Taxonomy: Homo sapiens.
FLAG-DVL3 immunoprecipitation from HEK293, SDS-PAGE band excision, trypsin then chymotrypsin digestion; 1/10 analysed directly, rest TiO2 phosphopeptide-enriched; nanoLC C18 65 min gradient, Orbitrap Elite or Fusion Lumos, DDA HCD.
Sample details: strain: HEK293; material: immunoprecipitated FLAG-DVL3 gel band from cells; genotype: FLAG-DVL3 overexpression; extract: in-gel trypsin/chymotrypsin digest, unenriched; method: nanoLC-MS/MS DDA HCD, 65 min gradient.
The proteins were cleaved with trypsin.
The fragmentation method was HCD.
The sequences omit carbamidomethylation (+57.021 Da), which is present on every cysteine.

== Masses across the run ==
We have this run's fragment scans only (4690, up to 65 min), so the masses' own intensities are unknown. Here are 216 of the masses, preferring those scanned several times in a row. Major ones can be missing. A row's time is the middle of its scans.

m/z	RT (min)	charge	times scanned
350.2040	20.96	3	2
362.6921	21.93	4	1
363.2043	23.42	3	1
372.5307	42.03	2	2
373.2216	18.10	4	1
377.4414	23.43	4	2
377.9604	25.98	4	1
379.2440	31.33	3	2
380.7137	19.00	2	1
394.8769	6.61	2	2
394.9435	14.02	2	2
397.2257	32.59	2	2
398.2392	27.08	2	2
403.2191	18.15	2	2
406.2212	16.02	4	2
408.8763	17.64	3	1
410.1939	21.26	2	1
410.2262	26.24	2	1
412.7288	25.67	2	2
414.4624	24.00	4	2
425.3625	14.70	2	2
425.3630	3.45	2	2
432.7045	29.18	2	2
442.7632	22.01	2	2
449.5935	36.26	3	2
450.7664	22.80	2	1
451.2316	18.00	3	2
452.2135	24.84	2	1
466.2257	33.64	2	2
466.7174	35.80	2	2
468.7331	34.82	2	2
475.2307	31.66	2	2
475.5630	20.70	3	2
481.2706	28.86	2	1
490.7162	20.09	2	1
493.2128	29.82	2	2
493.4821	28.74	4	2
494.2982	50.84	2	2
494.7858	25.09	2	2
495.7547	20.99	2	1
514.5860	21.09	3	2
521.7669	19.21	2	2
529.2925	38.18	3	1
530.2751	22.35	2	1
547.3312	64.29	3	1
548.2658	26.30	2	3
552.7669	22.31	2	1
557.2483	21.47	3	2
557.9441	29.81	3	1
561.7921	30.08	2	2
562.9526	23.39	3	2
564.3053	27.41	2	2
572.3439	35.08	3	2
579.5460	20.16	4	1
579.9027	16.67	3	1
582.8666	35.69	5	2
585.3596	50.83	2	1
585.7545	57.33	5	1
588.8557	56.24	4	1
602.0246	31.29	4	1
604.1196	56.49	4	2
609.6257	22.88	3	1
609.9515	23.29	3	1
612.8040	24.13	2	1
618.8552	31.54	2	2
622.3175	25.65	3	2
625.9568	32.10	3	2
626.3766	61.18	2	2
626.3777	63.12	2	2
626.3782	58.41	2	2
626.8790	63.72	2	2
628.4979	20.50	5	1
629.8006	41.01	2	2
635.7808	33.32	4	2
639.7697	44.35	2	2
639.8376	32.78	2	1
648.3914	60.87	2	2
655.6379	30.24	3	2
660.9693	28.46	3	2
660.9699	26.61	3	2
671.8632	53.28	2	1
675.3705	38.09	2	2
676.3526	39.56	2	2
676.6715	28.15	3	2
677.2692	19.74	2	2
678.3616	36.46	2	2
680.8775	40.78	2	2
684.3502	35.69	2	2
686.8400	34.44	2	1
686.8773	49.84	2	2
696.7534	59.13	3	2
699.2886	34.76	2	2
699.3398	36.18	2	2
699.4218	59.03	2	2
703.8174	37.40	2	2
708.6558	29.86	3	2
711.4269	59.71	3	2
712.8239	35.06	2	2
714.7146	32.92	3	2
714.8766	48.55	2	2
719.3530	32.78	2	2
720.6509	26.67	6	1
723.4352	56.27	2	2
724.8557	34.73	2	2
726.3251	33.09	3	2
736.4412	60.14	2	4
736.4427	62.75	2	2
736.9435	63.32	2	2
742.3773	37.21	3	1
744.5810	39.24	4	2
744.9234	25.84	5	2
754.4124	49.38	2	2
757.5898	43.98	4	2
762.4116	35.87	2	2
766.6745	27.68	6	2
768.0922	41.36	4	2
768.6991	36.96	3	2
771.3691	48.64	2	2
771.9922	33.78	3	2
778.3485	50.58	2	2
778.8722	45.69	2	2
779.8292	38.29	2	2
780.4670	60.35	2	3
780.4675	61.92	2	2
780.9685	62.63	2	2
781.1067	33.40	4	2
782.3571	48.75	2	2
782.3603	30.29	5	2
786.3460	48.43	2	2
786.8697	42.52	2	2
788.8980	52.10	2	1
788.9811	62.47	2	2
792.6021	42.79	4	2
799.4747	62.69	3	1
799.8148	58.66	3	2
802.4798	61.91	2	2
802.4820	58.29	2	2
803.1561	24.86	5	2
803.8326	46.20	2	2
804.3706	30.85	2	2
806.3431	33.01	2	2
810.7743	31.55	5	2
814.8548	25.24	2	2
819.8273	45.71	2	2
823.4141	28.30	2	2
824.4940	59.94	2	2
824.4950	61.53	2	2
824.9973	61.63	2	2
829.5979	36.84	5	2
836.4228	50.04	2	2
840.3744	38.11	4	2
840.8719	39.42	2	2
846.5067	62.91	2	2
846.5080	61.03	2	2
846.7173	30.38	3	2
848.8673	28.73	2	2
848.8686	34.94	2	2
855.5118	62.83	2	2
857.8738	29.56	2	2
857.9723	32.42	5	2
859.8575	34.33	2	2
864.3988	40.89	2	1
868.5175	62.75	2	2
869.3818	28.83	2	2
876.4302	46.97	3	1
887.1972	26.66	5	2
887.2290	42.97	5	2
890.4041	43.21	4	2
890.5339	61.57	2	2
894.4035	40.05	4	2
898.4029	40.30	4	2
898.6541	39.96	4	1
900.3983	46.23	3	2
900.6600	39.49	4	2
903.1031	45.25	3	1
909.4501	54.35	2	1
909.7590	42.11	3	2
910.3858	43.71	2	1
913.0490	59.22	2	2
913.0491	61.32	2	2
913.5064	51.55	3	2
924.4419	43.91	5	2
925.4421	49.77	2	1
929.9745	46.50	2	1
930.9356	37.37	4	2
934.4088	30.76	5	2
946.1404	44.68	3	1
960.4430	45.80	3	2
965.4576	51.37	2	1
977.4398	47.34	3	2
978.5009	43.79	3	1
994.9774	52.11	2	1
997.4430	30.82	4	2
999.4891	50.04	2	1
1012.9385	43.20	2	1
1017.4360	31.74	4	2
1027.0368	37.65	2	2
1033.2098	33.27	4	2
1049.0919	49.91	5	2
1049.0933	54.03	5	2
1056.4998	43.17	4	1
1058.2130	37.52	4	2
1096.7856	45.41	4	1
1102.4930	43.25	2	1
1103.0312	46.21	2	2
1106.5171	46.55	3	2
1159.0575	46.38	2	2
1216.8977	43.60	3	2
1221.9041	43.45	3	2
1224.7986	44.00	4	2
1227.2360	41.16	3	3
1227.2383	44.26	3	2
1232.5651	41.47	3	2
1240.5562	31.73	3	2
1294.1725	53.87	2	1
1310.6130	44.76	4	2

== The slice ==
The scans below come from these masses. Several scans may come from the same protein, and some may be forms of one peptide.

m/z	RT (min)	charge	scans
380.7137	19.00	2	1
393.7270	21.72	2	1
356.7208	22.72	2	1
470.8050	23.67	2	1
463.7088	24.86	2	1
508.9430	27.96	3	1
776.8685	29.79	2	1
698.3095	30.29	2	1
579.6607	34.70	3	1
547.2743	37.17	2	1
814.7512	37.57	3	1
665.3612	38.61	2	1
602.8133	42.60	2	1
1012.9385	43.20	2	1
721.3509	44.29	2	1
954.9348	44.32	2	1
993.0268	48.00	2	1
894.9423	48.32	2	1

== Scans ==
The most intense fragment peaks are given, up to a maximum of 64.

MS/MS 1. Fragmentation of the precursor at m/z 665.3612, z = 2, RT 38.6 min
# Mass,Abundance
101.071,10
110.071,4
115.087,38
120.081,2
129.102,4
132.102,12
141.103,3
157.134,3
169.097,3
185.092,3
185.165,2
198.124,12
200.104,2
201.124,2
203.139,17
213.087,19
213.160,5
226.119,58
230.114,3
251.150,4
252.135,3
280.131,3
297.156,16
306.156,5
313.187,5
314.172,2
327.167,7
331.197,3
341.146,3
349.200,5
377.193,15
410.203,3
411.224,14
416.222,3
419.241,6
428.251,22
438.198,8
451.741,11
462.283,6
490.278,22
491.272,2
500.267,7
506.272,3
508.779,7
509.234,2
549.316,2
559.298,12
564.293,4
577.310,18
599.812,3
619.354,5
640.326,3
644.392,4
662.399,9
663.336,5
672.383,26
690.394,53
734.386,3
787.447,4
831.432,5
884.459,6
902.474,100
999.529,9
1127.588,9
Interpretation: APAHLSLPDPQAL
Confidence in the match: secure
Source protein: Progranulin (GRN, P28799)
Fragment assignments:
ion	m/z
y1 +L	132.10
y2 +A	203.14
y3 +Q	331.20
y4 +P	428.25
y6 +PD	640.33
b2 +AP	169.10
b4 +AH	377.19
b5 +L	490.28
b6 +S	577.31
b7 +L	690.39
b8 +P	787.45
b9 +D	902.47
b9²⁺	451.74
b10 +P	999.53
b10²⁺	500.27
b11 +Q	1127.59
b11²⁺	564.29
b12²⁺ +A	599.81
y3-H2O	313.19
y3-NH3	314.17
y4-NH3	411.22
b6-H2O	559.30
b7-H2O	672.38
b9-H2O	884.46
a2	141.10
a4	349.20
a5	462.28
a6	549.32
a7	662.40
internal PD-CO	185.09
internal PQ-CO	198.12
internal QA	200.10
internal LS	201.12
internal PD	213.09
internal PQ	226.12
internal HL	251.15
internal PQA	297.16
internal PAH	306.16
internal DPQ	341.15
internal PAHL	419.24
internal PDPQ	438.20
internal PAHLS	506.27
internal PDPQA	509.23
internal PAHLSL	619.35
imm. Q	101.07
imm. H	110.07

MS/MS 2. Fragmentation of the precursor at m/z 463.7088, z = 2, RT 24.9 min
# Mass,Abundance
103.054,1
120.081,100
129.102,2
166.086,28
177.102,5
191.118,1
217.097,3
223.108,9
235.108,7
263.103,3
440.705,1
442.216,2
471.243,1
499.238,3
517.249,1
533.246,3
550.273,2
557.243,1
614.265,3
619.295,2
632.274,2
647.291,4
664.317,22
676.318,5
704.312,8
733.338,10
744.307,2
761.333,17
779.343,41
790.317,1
Interpretation: FDNRGGGGF
Confidence in the match: secure
Source protein: Heterogeneous nuclear ribonucleoprotein U-like protein 1 (HNRNPUL1, Q9BUJ2)
Fragment assignments:
ion	m/z
y1 +F	166.09
y2 +G	223.11
y6	550.27
y7 +N	664.32
y8 +D	779.34
b2 +FD	263.10
b4 +NR	533.25
b6 +GG	647.29
b7 +G	704.31
b8 +G	761.33
b8-NH3	744.31
a2	235.11
a6	619.30
a7	676.32
a8	733.34
imm. F	120.08

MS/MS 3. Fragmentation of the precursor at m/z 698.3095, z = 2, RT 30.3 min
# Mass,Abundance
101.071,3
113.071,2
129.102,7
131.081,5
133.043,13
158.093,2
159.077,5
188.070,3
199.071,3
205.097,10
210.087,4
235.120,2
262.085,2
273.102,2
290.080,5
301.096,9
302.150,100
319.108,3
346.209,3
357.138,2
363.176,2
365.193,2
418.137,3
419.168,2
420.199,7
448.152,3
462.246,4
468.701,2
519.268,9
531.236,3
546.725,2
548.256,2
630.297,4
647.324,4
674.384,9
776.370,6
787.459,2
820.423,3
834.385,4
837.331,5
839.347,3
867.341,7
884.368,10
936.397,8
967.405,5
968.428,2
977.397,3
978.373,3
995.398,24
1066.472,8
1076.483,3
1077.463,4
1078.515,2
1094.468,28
Interpretation: GTCEQGPHQVPW
Confidence in the match: secure
Source protein: Progranulin (GRN, P28799)
Fragment assignments:
ion	m/z
y1 +W	205.10
y2 +P	302.15
b2 +GT	159.08
b3 +C	319.11
b4 +E	448.15
b8	867.34
b9 +Q	995.40
b10 +V	1094.47
b3-H2O	301.10
b9-H2O	977.40
b9-NH3	978.37
a2	131.08
a8	839.35
a9	967.41
a10	1066.47
internal PH	235.12
internal TC	262.09
internal CE	290.08
internal PHQ	363.18
internal HQV	365.19
internal CEQ	418.14
internal QGPH	420.20
internal PHQV	462.25
imm. Q	101.07
imm. C(cam)	133.04

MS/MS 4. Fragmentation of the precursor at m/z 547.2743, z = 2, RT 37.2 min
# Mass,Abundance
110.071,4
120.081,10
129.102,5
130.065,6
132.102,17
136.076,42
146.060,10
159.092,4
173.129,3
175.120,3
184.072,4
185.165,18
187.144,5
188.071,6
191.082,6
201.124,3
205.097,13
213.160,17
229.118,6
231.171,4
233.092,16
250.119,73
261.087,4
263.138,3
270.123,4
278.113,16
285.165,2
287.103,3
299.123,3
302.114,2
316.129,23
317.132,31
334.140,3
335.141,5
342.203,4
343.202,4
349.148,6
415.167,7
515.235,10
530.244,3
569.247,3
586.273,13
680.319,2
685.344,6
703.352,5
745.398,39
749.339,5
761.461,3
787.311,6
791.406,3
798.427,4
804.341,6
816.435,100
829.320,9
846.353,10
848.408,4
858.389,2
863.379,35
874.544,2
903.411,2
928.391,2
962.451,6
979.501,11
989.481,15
Interpretation: NYAGRWDVL
Confidence in the match: secure
Source protein: Heterogeneous nuclear ribonucleoprotein U-like protein 1 (HNRNPUL1, Q9BUJ2)
Fragment assignments:
ion	m/z
y1 +L	132.10
y2 +V	231.17
y6	745.40
y7 +A	816.44
y8 +Y	979.50
b2 +NY	278.11
b3 +A	349.15
b7	863.38
b8 +V	962.45
y2-H2O	213.16
y7-H2O	798.43
b2-NH3	261.09
b7-NH3	846.35
a2	250.12
internal AGR	285.17
internal WD	302.11
internal GRWD	515.24
imm. Y	136.08
imm. W	159.09

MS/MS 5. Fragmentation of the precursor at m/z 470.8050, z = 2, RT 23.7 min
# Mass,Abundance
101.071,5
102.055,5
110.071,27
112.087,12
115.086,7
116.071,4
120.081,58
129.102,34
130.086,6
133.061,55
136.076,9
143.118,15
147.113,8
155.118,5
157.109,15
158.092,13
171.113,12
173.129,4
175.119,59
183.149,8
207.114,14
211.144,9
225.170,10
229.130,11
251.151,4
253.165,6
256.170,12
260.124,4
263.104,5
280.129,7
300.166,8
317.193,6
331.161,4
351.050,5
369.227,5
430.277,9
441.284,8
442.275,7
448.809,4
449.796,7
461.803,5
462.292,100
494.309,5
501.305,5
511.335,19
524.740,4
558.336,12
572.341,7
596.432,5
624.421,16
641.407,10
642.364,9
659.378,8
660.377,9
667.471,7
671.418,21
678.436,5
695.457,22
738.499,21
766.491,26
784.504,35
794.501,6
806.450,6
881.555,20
Interpretation: RLIQIAAR
Confidence in the match: secure
Source protein: Heterogeneous nuclear ribonucleoprotein U-like protein 1 (HNRNPUL1, Q9BUJ2)
Fragment assignments:
ion	m/z
y1 +R	175.12
y3 +AA	317.19
y4 +I	430.28
y5 +Q	558.34
y6 +I	671.42
y7 +L	784.50
b4	511.34
b4²⁺	256.17
b5 +I	624.42
b6 +A	695.46
b7 +A	766.49
y1-H2O	157.11
y1-NH3	158.09
y2-NH3	229.13
y3-NH3	300.17
b2-NH3	253.17
b4-NH3	494.31
a7	738.50
precursor-H2O²⁺	461.80
precursor-NH3²⁺	462.29
imm. Q	101.07
imm. R-NH3	112.09

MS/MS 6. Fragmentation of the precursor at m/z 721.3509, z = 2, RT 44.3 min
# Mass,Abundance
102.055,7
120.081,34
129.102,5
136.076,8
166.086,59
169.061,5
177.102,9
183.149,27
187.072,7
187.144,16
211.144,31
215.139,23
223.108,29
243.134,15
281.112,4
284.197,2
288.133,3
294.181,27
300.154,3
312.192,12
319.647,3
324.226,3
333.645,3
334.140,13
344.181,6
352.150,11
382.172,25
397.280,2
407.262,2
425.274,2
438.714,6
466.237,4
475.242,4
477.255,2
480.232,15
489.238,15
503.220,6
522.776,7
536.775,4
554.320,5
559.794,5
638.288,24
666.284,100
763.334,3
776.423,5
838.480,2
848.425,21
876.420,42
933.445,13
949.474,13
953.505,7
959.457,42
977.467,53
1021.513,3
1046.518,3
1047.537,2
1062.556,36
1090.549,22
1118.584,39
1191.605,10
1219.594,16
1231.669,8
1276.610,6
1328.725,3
Interpretation: DRSSGYPLTIEGF
Confidence in the match: secure
Source protein: Heterogeneous nuclear ribonucleoprotein U-like protein 1 (HNRNPUL1, Q9BUJ2)
Fragment assignments:
ion	m/z
y1 +F	166.09
y2 +G	223.11
y3 +E	352.15
y7	776.42
b5	503.22
b6 +Y	666.28
b6²⁺	333.65
b7 +P	763.33
b7²⁺	382.17
b8 +L	876.42
b8²⁺	438.71
b9 +T	977.47
b9²⁺	489.24
b10 +I	1090.55
b11 +E	1219.59
b12 +G	1276.61
y3-H2O	334.14
b9-H2O	959.46
b9-H2O²⁺	480.23
b10-H2O²⁺	536.78
a6	638.29
a8	848.43
a9	949.47
a10	1062.56
a11	1191.61
internal EG-H2O	169.06
internal PL-CO	183.15
internal EG	187.07
internal LT-CO	187.14
internal PL	211.14
internal LT	215.14
internal IE	243.13
internal PLT-H2O	294.18
internal IEG	300.15
internal PLT	312.19
internal TIE	344.18
internal PLTI	425.27
internal PLTIE	554.32
imm. E	102.06
imm. F	120.08
imm. Y	136.08

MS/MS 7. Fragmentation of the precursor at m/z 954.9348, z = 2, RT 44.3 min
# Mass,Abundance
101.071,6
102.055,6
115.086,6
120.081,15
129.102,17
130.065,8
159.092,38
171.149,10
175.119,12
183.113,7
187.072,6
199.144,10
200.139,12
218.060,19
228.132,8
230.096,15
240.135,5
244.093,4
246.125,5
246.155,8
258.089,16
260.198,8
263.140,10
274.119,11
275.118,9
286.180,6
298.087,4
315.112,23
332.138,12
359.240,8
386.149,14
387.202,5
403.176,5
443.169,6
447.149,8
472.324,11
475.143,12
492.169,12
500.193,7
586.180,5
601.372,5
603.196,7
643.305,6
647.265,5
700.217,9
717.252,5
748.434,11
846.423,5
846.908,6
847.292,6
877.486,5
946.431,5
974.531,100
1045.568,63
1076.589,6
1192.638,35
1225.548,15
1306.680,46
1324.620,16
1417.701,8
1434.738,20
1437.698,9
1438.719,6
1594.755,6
Interpretation: CGPCQNFAPEFELLAR
Confidence in the match: secure
Source protein: DnaJ homolog subfamily C member 10 (DNAJC10, Q8IXB1)
Fragment assignments:
ion	m/z
y1 +R	175.12
y2 +A	246.16
y3 +L	359.24
y4 +L	472.32
y5 +E	601.37
y6 +F	748.43
y7 +E	877.49
y8 +P	974.53
y9 +A	1045.57
y10 +F	1192.64
y11 +N	1306.68
y12 +Q	1434.74
y13 +C	1594.76
b2 +CG	218.06
b3 +P	315.11
b4 +C	475.14
b5 +Q	603.20
y12-NH3	1417.70
b5-NH3	586.18
b6-NH3	700.22
b7-NH3	847.29
a4	447.15
precursor-NH3²⁺	946.43
internal PC-CO	230.10
internal PC	258.09
internal PCQ	386.15
internal GPCQ	443.17
internal PCQN	500.19
internal PCQNF	647.27
imm. Q	101.07
imm. E	102.06
imm. F	120.08

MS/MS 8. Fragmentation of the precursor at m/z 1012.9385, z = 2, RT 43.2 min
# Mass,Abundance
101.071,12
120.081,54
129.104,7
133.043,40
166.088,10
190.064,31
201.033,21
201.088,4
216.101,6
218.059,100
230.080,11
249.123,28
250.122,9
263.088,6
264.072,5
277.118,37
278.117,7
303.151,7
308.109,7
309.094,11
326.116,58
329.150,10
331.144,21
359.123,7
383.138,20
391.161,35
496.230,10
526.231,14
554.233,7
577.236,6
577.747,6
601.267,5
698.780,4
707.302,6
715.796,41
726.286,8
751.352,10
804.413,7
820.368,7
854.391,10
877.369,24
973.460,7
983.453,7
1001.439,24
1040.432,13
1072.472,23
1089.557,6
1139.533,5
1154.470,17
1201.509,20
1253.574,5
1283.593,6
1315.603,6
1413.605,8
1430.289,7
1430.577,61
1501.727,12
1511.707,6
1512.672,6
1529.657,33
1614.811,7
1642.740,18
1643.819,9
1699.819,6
Interpretation: FENYGDKFAENDVIGCF
Confidence in the match: secure
Source protein: Heterogeneous nuclear ribonucleoprotein U-like protein 1 (HNRNPUL1, Q9BUJ2)
Fragment assignments:
ion	m/z
y1 +F	166.09
y2 +C	326.12
y3 +G	383.14
y4 +I	496.23
b2 +FE	277.12
b3 +N	391.16
b4 +Y	554.23
b8	1001.44
b9 +A	1072.47
b10 +E	1201.51
b10²⁺	601.27
b12 +ND	1430.58
b12²⁺	715.80
b13 +V	1529.66
b14 +I	1642.74
y2-H2O	308.11
y10-NH3	1154.47
a2	249.12
a4	526.23
internal GC-CO	190.06
internal AE	201.09
internal GC	218.06
internal ND	230.08
internal IGC	331.14
internal END	359.12
imm. F	120.08
imm. C(cam)	133.04

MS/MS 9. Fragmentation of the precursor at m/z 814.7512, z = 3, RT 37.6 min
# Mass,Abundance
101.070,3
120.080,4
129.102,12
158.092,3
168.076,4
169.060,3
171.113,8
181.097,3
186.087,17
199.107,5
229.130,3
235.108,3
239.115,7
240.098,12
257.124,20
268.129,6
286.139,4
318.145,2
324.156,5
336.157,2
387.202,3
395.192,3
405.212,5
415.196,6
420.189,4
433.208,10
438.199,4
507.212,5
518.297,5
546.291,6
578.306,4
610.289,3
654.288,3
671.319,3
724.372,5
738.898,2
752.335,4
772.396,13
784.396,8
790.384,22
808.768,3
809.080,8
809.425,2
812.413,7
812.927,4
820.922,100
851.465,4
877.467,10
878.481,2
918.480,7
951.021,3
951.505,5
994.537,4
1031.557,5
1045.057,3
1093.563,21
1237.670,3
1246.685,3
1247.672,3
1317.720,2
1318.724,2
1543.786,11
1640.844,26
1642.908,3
Interpretation: QGAPTSFLPPEASQLKPDRQQF
Confidence in the match: probable
Source protein: Heterogeneous nuclear ribonucleoprotein U-like protein 1 (HNRNPUL1, Q9BUJ2)
Fragment assignments:
ion	m/z
y4	578.31
y6 +PD	790.38
y7 +K	918.48
y8 +L	1031.56
y13	1543.79
y13²⁺	772.40
y14 +P	1640.84
y14²⁺	820.92
y15²⁺ +L	877.47
y19²⁺	1093.56
b2 +QG	186.09
b3 +A	257.12
y14-NH3²⁺	812.41
b2-H2O	168.08
b2-NH3	169.06
b3-H2O	239.12
b3-NH3	240.10
b5-NH3	438.20
b7-H2O	671.32
b8-H2O	784.40
a1	101.07
a2	158.09
a3	229.13
precursor-NH3³⁺	809.08
internal PT-CO	171.11
internal PT-H2O	181.10
internal PT	199.11
internal SF	235.11
internal PTS-H2O	268.13
internal PTS	286.14
internal TSF-H2O	318.15
internal PPE	324.16
internal TSF	336.16
internal PPEA	395.19
internal PTSF	433.21
internal PTSFL	546.29
imm. F	120.08

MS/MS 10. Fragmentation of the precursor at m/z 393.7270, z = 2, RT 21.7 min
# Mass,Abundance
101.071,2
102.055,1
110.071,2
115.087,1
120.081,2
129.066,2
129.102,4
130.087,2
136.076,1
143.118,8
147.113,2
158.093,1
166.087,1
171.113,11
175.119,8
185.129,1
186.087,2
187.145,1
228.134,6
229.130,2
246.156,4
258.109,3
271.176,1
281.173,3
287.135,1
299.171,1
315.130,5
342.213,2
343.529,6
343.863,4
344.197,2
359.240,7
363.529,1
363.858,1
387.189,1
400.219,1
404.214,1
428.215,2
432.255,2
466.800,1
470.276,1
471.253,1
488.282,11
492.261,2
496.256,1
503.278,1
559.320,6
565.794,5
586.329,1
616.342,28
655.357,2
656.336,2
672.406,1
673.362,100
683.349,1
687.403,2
Interpretation: LGAGEALR
Confidence in the match: uncertain
Next best: LGGAEALR, uncertain
Source protein: Spermatid perinuclear RNA-binding protein (STRBP, Q96SI9), if the peptide is right
Fragment assignments under the best match:
ion	m/z
y1 +R	175.12
y3 +AL	359.24
y4 +E	488.28
y6 +AG	616.34
y7 +G	673.36
b2 +LG	171.11
b4 +AG	299.17
b5 +E	428.22
y1-NH3	158.09
y2-NH3	271.18
y3-NH3	342.21
y4-H2O	470.28
y4-NH3	471.25
y7-H2O	655.36
y7-NH3	656.34
a2	143.12
a5	400.22
internal GA-CO	101.07
internal GA	129.07
internal AL	185.13
internal GAG	186.09
internal AGE	258.11
internal GAGE	315.13
imm. E	102.06

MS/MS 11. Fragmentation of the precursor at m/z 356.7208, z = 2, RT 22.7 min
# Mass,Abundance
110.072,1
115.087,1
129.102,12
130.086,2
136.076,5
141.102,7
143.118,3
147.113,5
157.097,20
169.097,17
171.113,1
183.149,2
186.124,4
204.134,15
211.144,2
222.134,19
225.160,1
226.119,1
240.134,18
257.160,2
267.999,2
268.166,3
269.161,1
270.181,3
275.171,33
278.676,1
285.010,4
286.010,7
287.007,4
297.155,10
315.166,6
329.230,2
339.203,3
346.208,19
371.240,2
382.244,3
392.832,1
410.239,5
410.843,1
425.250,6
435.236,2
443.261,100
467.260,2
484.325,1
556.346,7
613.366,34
Interpretation: VGLPAAGK
Confidence in the match: secure
Source protein: Heterogeneous nuclear ribonucleoprotein U-like protein 1 (HNRNPUL1, Q9BUJ2)
Fragment assignments:
ion	m/z
y1 +K	147.11
y2 +G	204.13
y3 +A	275.17
y4 +A	346.21
y5 +P	443.26
y5²⁺	222.13
y6 +L	556.35
y6²⁺	278.68
y7 +G	613.37
b2 +VG	157.10
b3 +L	270.18
y1-NH3	130.09
y2-H2O	186.12
y3-H2O	257.16
a2	129.10
internal PA-CO	141.10
internal GL-CO	143.12
internal PA	169.10
internal GL	171.11
internal LP-CO	183.15
internal LP	211.14
internal PAA	240.13
internal GLP	268.17
internal PAAG	297.16
internal GLPA	339.20

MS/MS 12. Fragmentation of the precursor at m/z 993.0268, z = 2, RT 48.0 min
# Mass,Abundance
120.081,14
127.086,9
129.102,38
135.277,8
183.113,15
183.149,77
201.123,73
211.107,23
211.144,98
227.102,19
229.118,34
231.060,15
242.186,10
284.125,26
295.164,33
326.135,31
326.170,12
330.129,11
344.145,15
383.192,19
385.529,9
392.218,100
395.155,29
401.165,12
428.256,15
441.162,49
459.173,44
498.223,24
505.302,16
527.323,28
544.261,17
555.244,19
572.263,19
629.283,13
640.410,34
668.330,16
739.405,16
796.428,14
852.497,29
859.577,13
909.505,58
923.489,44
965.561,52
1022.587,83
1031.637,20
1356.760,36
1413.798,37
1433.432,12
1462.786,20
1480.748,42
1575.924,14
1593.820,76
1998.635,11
Interpretation: EVDDLGPEVGDIKIIPLY
Confidence in the match: secure
Source protein: ATP-dependent RNA helicase DHX15 (DHX15, O43143)
Fragment assignments:
ion	m/z
y2 +LY	295.16
y3 +P	392.22
y4 +I	505.30
y7 +IKI	859.58
y12	1356.76
y13 +G	1413.80
b2 +EV	229.12
b3 +D	344.15
b4 +D	459.17
b5 +L	572.26
b6 +G	629.28
b14	1480.75
b15 +I	1593.82
b2-H2O	211.11
b3-H2O	326.14
b4-H2O	441.16
a2	201.12
a5	544.26
internal IP-CO	183.15
internal IP	211.14
internal PE	227.10
internal DD	231.06
internal IK	242.19
internal GPE	284.13
internal PEV	326.17
internal VDD	330.13
internal DLGP	383.19
internal DDLG	401.17
internal PEVGD	498.22

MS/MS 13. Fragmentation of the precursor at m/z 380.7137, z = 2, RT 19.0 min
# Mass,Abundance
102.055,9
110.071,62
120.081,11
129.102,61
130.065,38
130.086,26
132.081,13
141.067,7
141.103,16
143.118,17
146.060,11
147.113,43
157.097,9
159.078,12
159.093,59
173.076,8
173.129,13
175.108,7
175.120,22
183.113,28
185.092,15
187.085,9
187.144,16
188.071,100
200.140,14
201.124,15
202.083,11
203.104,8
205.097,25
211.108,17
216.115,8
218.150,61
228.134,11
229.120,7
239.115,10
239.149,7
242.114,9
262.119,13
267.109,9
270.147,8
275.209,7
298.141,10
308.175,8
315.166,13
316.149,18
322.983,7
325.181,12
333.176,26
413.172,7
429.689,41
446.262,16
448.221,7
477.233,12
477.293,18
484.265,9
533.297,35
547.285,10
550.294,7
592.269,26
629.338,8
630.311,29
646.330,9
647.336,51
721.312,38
Interpretation: LNSLDAK
Confidence in the match: secure
Source protein: DnaJ homolog subfamily C member 10 (DNAJC10, Q8IXB1)
Fragment assignments:
ion	m/z
y1 +K	147.11
y2 +A	218.15
y3 +D	333.18
y4 +L	446.26
y5 +S	533.30
y6 +N	647.34
b2 +LN	228.13
b3 +S	315.17
y1-H2O	129.10
y1-NH3	130.09
y2-NH3	201.12
y3-NH3	316.15
y6-NH3	630.31
b2-NH3	211.11
b3-NH3	298.14
a2	200.14

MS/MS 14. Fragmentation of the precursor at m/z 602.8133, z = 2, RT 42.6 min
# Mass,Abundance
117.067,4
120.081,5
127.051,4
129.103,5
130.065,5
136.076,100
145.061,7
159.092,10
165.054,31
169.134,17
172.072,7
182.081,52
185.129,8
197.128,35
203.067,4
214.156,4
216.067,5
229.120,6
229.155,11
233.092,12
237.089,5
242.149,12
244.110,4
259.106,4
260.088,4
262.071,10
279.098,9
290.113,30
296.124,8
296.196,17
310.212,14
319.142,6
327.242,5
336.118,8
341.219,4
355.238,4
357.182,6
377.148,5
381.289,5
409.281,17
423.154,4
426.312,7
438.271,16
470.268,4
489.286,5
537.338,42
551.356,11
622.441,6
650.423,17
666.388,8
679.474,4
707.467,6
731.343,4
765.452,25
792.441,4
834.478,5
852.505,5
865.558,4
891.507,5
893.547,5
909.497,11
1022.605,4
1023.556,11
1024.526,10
Interpretation: VPVLQLDSGNY
Confidence in the match: secure
Source protein: Methionine--tRNA ligase, cytoplasmic (MARS1, P56192)
Fragment assignments:
ion	m/z
y1 +Y	182.08
y2 +N	296.12
b2 +VP	197.13
b3 +V	296.20
b4 +L	409.28
b5 +Q	537.34
b6 +L	650.42
b7 +D	765.45
b9 +SG	909.50
b10 +N	1023.56
y2-NH3	279.10
y3-NH3	336.12
y4-NH3	423.15
b8-H2O	834.48
a2	169.13
a4	381.29
internal SG-CO	117.07
internal SG-H2O	127.05
internal SG	145.06
internal GN	172.07
internal DS	203.07
internal LQ-CO	214.16
internal LD	229.12
internal LQ	242.15
internal DSG	260.09
internal PVL	310.21
internal VLQ	341.22
internal PVLQ	438.27
internal PVLQL	551.36
imm. Y	136.08

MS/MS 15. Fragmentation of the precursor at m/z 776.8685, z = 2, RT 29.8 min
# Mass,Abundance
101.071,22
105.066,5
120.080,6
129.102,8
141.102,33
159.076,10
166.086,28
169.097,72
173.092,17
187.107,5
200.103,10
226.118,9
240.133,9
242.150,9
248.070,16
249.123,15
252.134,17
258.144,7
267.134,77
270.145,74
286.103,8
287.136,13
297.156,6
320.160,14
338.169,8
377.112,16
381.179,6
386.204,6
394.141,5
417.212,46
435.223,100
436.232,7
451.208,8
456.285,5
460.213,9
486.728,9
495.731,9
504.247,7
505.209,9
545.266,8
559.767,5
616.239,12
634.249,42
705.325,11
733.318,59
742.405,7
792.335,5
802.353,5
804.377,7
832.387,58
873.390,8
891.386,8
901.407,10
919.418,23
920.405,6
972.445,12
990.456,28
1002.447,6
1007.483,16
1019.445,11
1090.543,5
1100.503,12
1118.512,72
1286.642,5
Interpretation: SCEKEVVSAQPATF
Confidence in the match: secure
Source protein: Progranulin (GRN, P28799)
Fragment assignments:
ion	m/z
y1 +F	166.09
y2 +T	267.13
y3 +A	338.17
y4 +P	435.22
b2 +SC	248.07
b3 +E	377.11
b4 +K	505.21
b5 +E	634.25
b6 +V	733.32
b7 +V	832.39
b8 +S	919.42
b8²⁺	460.21
b9 +A	990.46
b9²⁺	495.73
b10 +Q	1118.51
y2-H2O	249.12
y3-H2O	320.16
y4-H2O	417.21
y5-H2O	545.27
b5-H2O	616.24
b8-H2O	901.41
b8-H2O²⁺	451.21
b9-H2O	972.45
b9-H2O²⁺	486.73
b10-H2O	1100.50
a6	705.33
internal PA-CO	141.10
internal SA	159.08
internal PA	169.10
internal AT	173.09
internal VS	187.11
internal AQ	200.10
internal QP	226.12
internal EK-H2O	240.13
internal PAT-H2O	252.13
internal EK	258.14
internal PAT	270.15
internal SAQ	287.14
internal AQP	297.16
internal VSAQ	386.20
internal KEVV	456.29
imm. Q	101.07
imm. F	120.08

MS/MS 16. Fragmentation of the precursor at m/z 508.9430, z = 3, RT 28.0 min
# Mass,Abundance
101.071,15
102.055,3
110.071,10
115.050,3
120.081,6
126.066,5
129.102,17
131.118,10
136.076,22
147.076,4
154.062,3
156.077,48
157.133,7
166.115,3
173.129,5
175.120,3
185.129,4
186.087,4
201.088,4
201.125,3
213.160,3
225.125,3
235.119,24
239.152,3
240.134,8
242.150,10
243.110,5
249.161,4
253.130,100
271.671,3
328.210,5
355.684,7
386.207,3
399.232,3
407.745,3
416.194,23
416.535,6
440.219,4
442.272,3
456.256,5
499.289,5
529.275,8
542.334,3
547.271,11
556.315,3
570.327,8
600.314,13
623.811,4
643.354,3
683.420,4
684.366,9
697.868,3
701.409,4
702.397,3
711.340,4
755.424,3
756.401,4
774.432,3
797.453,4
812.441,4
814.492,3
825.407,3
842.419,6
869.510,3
Interpretation: IQKEALGGQALYPH
Confidence in the match: secure
Source protein: Heterogeneous nuclear ribonucleoprotein U-like protein 1 (HNRNPUL1, Q9BUJ2)
Fragment assignments:
ion	m/z
y1 +H	156.08
y2 +P	253.13
y3 +Y	416.19
y4 +L	529.28
y5 +A	600.31
y8 +GGQ	842.42
b2 +IQ	242.15
b4 +KE	499.29
b5 +A	570.33
b8 +LGG	797.45
b8²⁺	399.23
y2-H2O	235.12
y6-NH3	711.34
b2-NH3	225.13
a5	542.33
internal GG	115.05
internal AL-CO	157.13
internal AL	185.13
internal GQ	186.09
internal EA	201.09
internal GGQ	243.11
internal QKE	386.21
imm. Q	101.07
imm. E	102.06
imm. H	110.07
imm. Y	136.08

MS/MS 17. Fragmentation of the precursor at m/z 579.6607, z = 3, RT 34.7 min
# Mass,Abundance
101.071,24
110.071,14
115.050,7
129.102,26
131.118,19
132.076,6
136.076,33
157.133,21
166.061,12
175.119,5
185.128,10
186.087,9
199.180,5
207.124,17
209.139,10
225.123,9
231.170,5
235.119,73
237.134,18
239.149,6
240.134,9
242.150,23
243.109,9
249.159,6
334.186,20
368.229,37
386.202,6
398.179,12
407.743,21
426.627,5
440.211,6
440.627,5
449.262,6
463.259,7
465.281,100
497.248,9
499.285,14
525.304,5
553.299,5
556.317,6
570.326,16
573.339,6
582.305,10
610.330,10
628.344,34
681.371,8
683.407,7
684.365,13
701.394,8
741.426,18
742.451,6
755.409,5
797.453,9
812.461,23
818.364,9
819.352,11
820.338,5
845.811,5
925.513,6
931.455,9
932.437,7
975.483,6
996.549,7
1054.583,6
Compared with scan 16, this peptide measures about 212.15 Da heavier. Recurring here: scan 16's b2, b4, b5 and b8. Moved by the same mass: scan 16's y1 to 368.23 (y3 here), y2 to 465.28 (y4 here), y3 to 628.34 (y5 here), y4 to 741.43 (y6 here), y5 to 812.46 (y7 here).
Interpretation: IQKEALGGQALYPHVL
Confidence in the match: secure
Source protein: Heterogeneous nuclear ribonucleoprotein U-like protein 1 (HNRNPUL1, Q9BUJ2)
Fragment assignments:
ion	m/z
y2 +VL	231.17
y3 +H	368.23
y4 +P	465.28
y5 +Y	628.34
y6 +L	741.43
y7 +A	812.46
y10 +GGQ	1054.58
y13²⁺ +EAL	684.37
b2 +IQ	242.15
b4 +KE	499.29
b5 +A	570.33
b6 +L	683.41
b8 +GG	797.45
b9 +Q	925.51
b9²⁺	463.26
b10 +A	996.55
b2-NH3	225.12
b5-NH3	553.30
internal GG	115.05
internal AL-CO	157.13
internal AL	185.13
internal GQ	186.09
internal PH-CO	207.12
internal HV-CO	209.14
internal PH	235.12
internal HV	237.13
internal GGQ	243.11
internal PHV	334.19
internal QKE	386.20
internal YPH	398.18
internal YPHV	497.25
imm. Q	101.07
imm. H	110.07
imm. Y	136.08

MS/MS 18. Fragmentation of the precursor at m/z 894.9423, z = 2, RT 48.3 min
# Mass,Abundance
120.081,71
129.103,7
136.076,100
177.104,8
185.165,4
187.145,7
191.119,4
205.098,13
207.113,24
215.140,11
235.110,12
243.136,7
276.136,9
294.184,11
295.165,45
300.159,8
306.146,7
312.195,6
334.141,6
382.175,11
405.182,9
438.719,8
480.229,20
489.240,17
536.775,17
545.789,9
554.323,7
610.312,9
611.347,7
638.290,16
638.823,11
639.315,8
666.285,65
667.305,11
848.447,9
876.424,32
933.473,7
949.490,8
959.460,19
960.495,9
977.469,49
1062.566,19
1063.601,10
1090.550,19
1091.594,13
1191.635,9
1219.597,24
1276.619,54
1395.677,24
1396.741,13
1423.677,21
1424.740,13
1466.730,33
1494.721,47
Compared with scan 6, the neutral mass is about 347.18 Da heavier. Recurring here: scan 6's b6, b8, b8²⁺, b9, b9²⁺, b10, b11 and b12.
Interpretation: DRSSGYPLTIEGFAYL
Confidence in the match: secure
Source protein: Heterogeneous nuclear ribonucleoprotein U-like protein 1 (HNRNPUL1, Q9BUJ2)
Fragment assignments:
ion	m/z
y2 +YL	295.17
b6	666.29
b8 +PL	876.42
b8²⁺	438.72
b9 +T	977.47
b9²⁺	489.24
b10 +I	1090.55
b10²⁺	545.79
b11 +E	1219.60
b11²⁺	610.31
b12 +G	1276.62
b12²⁺	638.82
b13 +F	1423.68
b14 +A	1494.72
b9-H2O	959.46
b9-H2O²⁺	480.23
b10-H2O²⁺	536.78
a6	638.29
a10	1062.57
a14	1466.73
internal GF-CO	177.10
internal LT-CO	187.15
internal GF	205.10
internal AY-CO	207.11
internal LT	215.14
internal AY	235.11
internal IE	243.14
internal GFA	276.14
internal PLT-H2O	294.18
internal PLT	312.20
internal EGF	334.14
internal FAY	382.18
internal PLTIE	554.32
imm. F	120.08
imm. Y	136.08

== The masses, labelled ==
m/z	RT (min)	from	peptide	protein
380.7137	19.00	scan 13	LNSLDAK	DNAJC10
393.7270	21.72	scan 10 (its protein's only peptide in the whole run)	LGAGEALR (uncertain)	STRBP, if the peptide is right (rests on one peptide)
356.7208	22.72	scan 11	VGLPAAGK	HNRNPUL1
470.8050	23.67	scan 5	RLIQIAAR	HNRNPUL1
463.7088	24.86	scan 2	FDNRGGGGF	HNRNPUL1
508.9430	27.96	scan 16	IQKEALGGQALYPH	HNRNPUL1
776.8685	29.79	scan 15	SCEKEVVSAQPATF	GRN
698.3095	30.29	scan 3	GTCEQGPHQVPW	GRN
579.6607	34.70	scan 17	IQKEALGGQALYPHVL	HNRNPUL1
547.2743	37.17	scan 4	NYAGRWDVL	HNRNPUL1
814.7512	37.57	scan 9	QGAPTSFLPPEASQLKPDRQQF	HNRNPUL1
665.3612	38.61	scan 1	APAHLSLPDPQAL	GRN
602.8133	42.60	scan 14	VPVLQLDSGNY	MARS1
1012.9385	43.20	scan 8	FENYGDKFAENDVIGCF	HNRNPUL1
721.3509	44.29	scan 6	DRSSGYPLTIEGF	HNRNPUL1
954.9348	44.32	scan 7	CGPCQNFAPEFELLAR	DNAJC10
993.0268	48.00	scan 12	EVDDLGPEVGDIKIIPLY	DHX15
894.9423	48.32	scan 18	DRSSGYPLTIEGFAYL	HNRNPUL1

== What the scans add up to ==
- Scans 1, 3 and 15: 3 peptides of Progranulin (GRN, P28799). These scans cover residues 333-344, 348-360 and 494-507 of its 593 residues.
- Scans 2, 4, 5, 6, 8, 9, 11, 16, 17 and 18: 10 peptides of Heterogeneous nuclear ribonucleoprotein U-like protein 1 (HNRNPUL1, Q9BUJ2). These scans cover residues 147-168, 227-242, 316-332, 358-373, 427-434, 472-480, 490-497 and 609-617 of its 856 residues.
- Scans 7 and 13: 2 peptides of DnaJ homolog subfamily C member 10 (DNAJC10, Q8IXB1). These scans cover residues 331-337 and 700-715 of its 793 residues.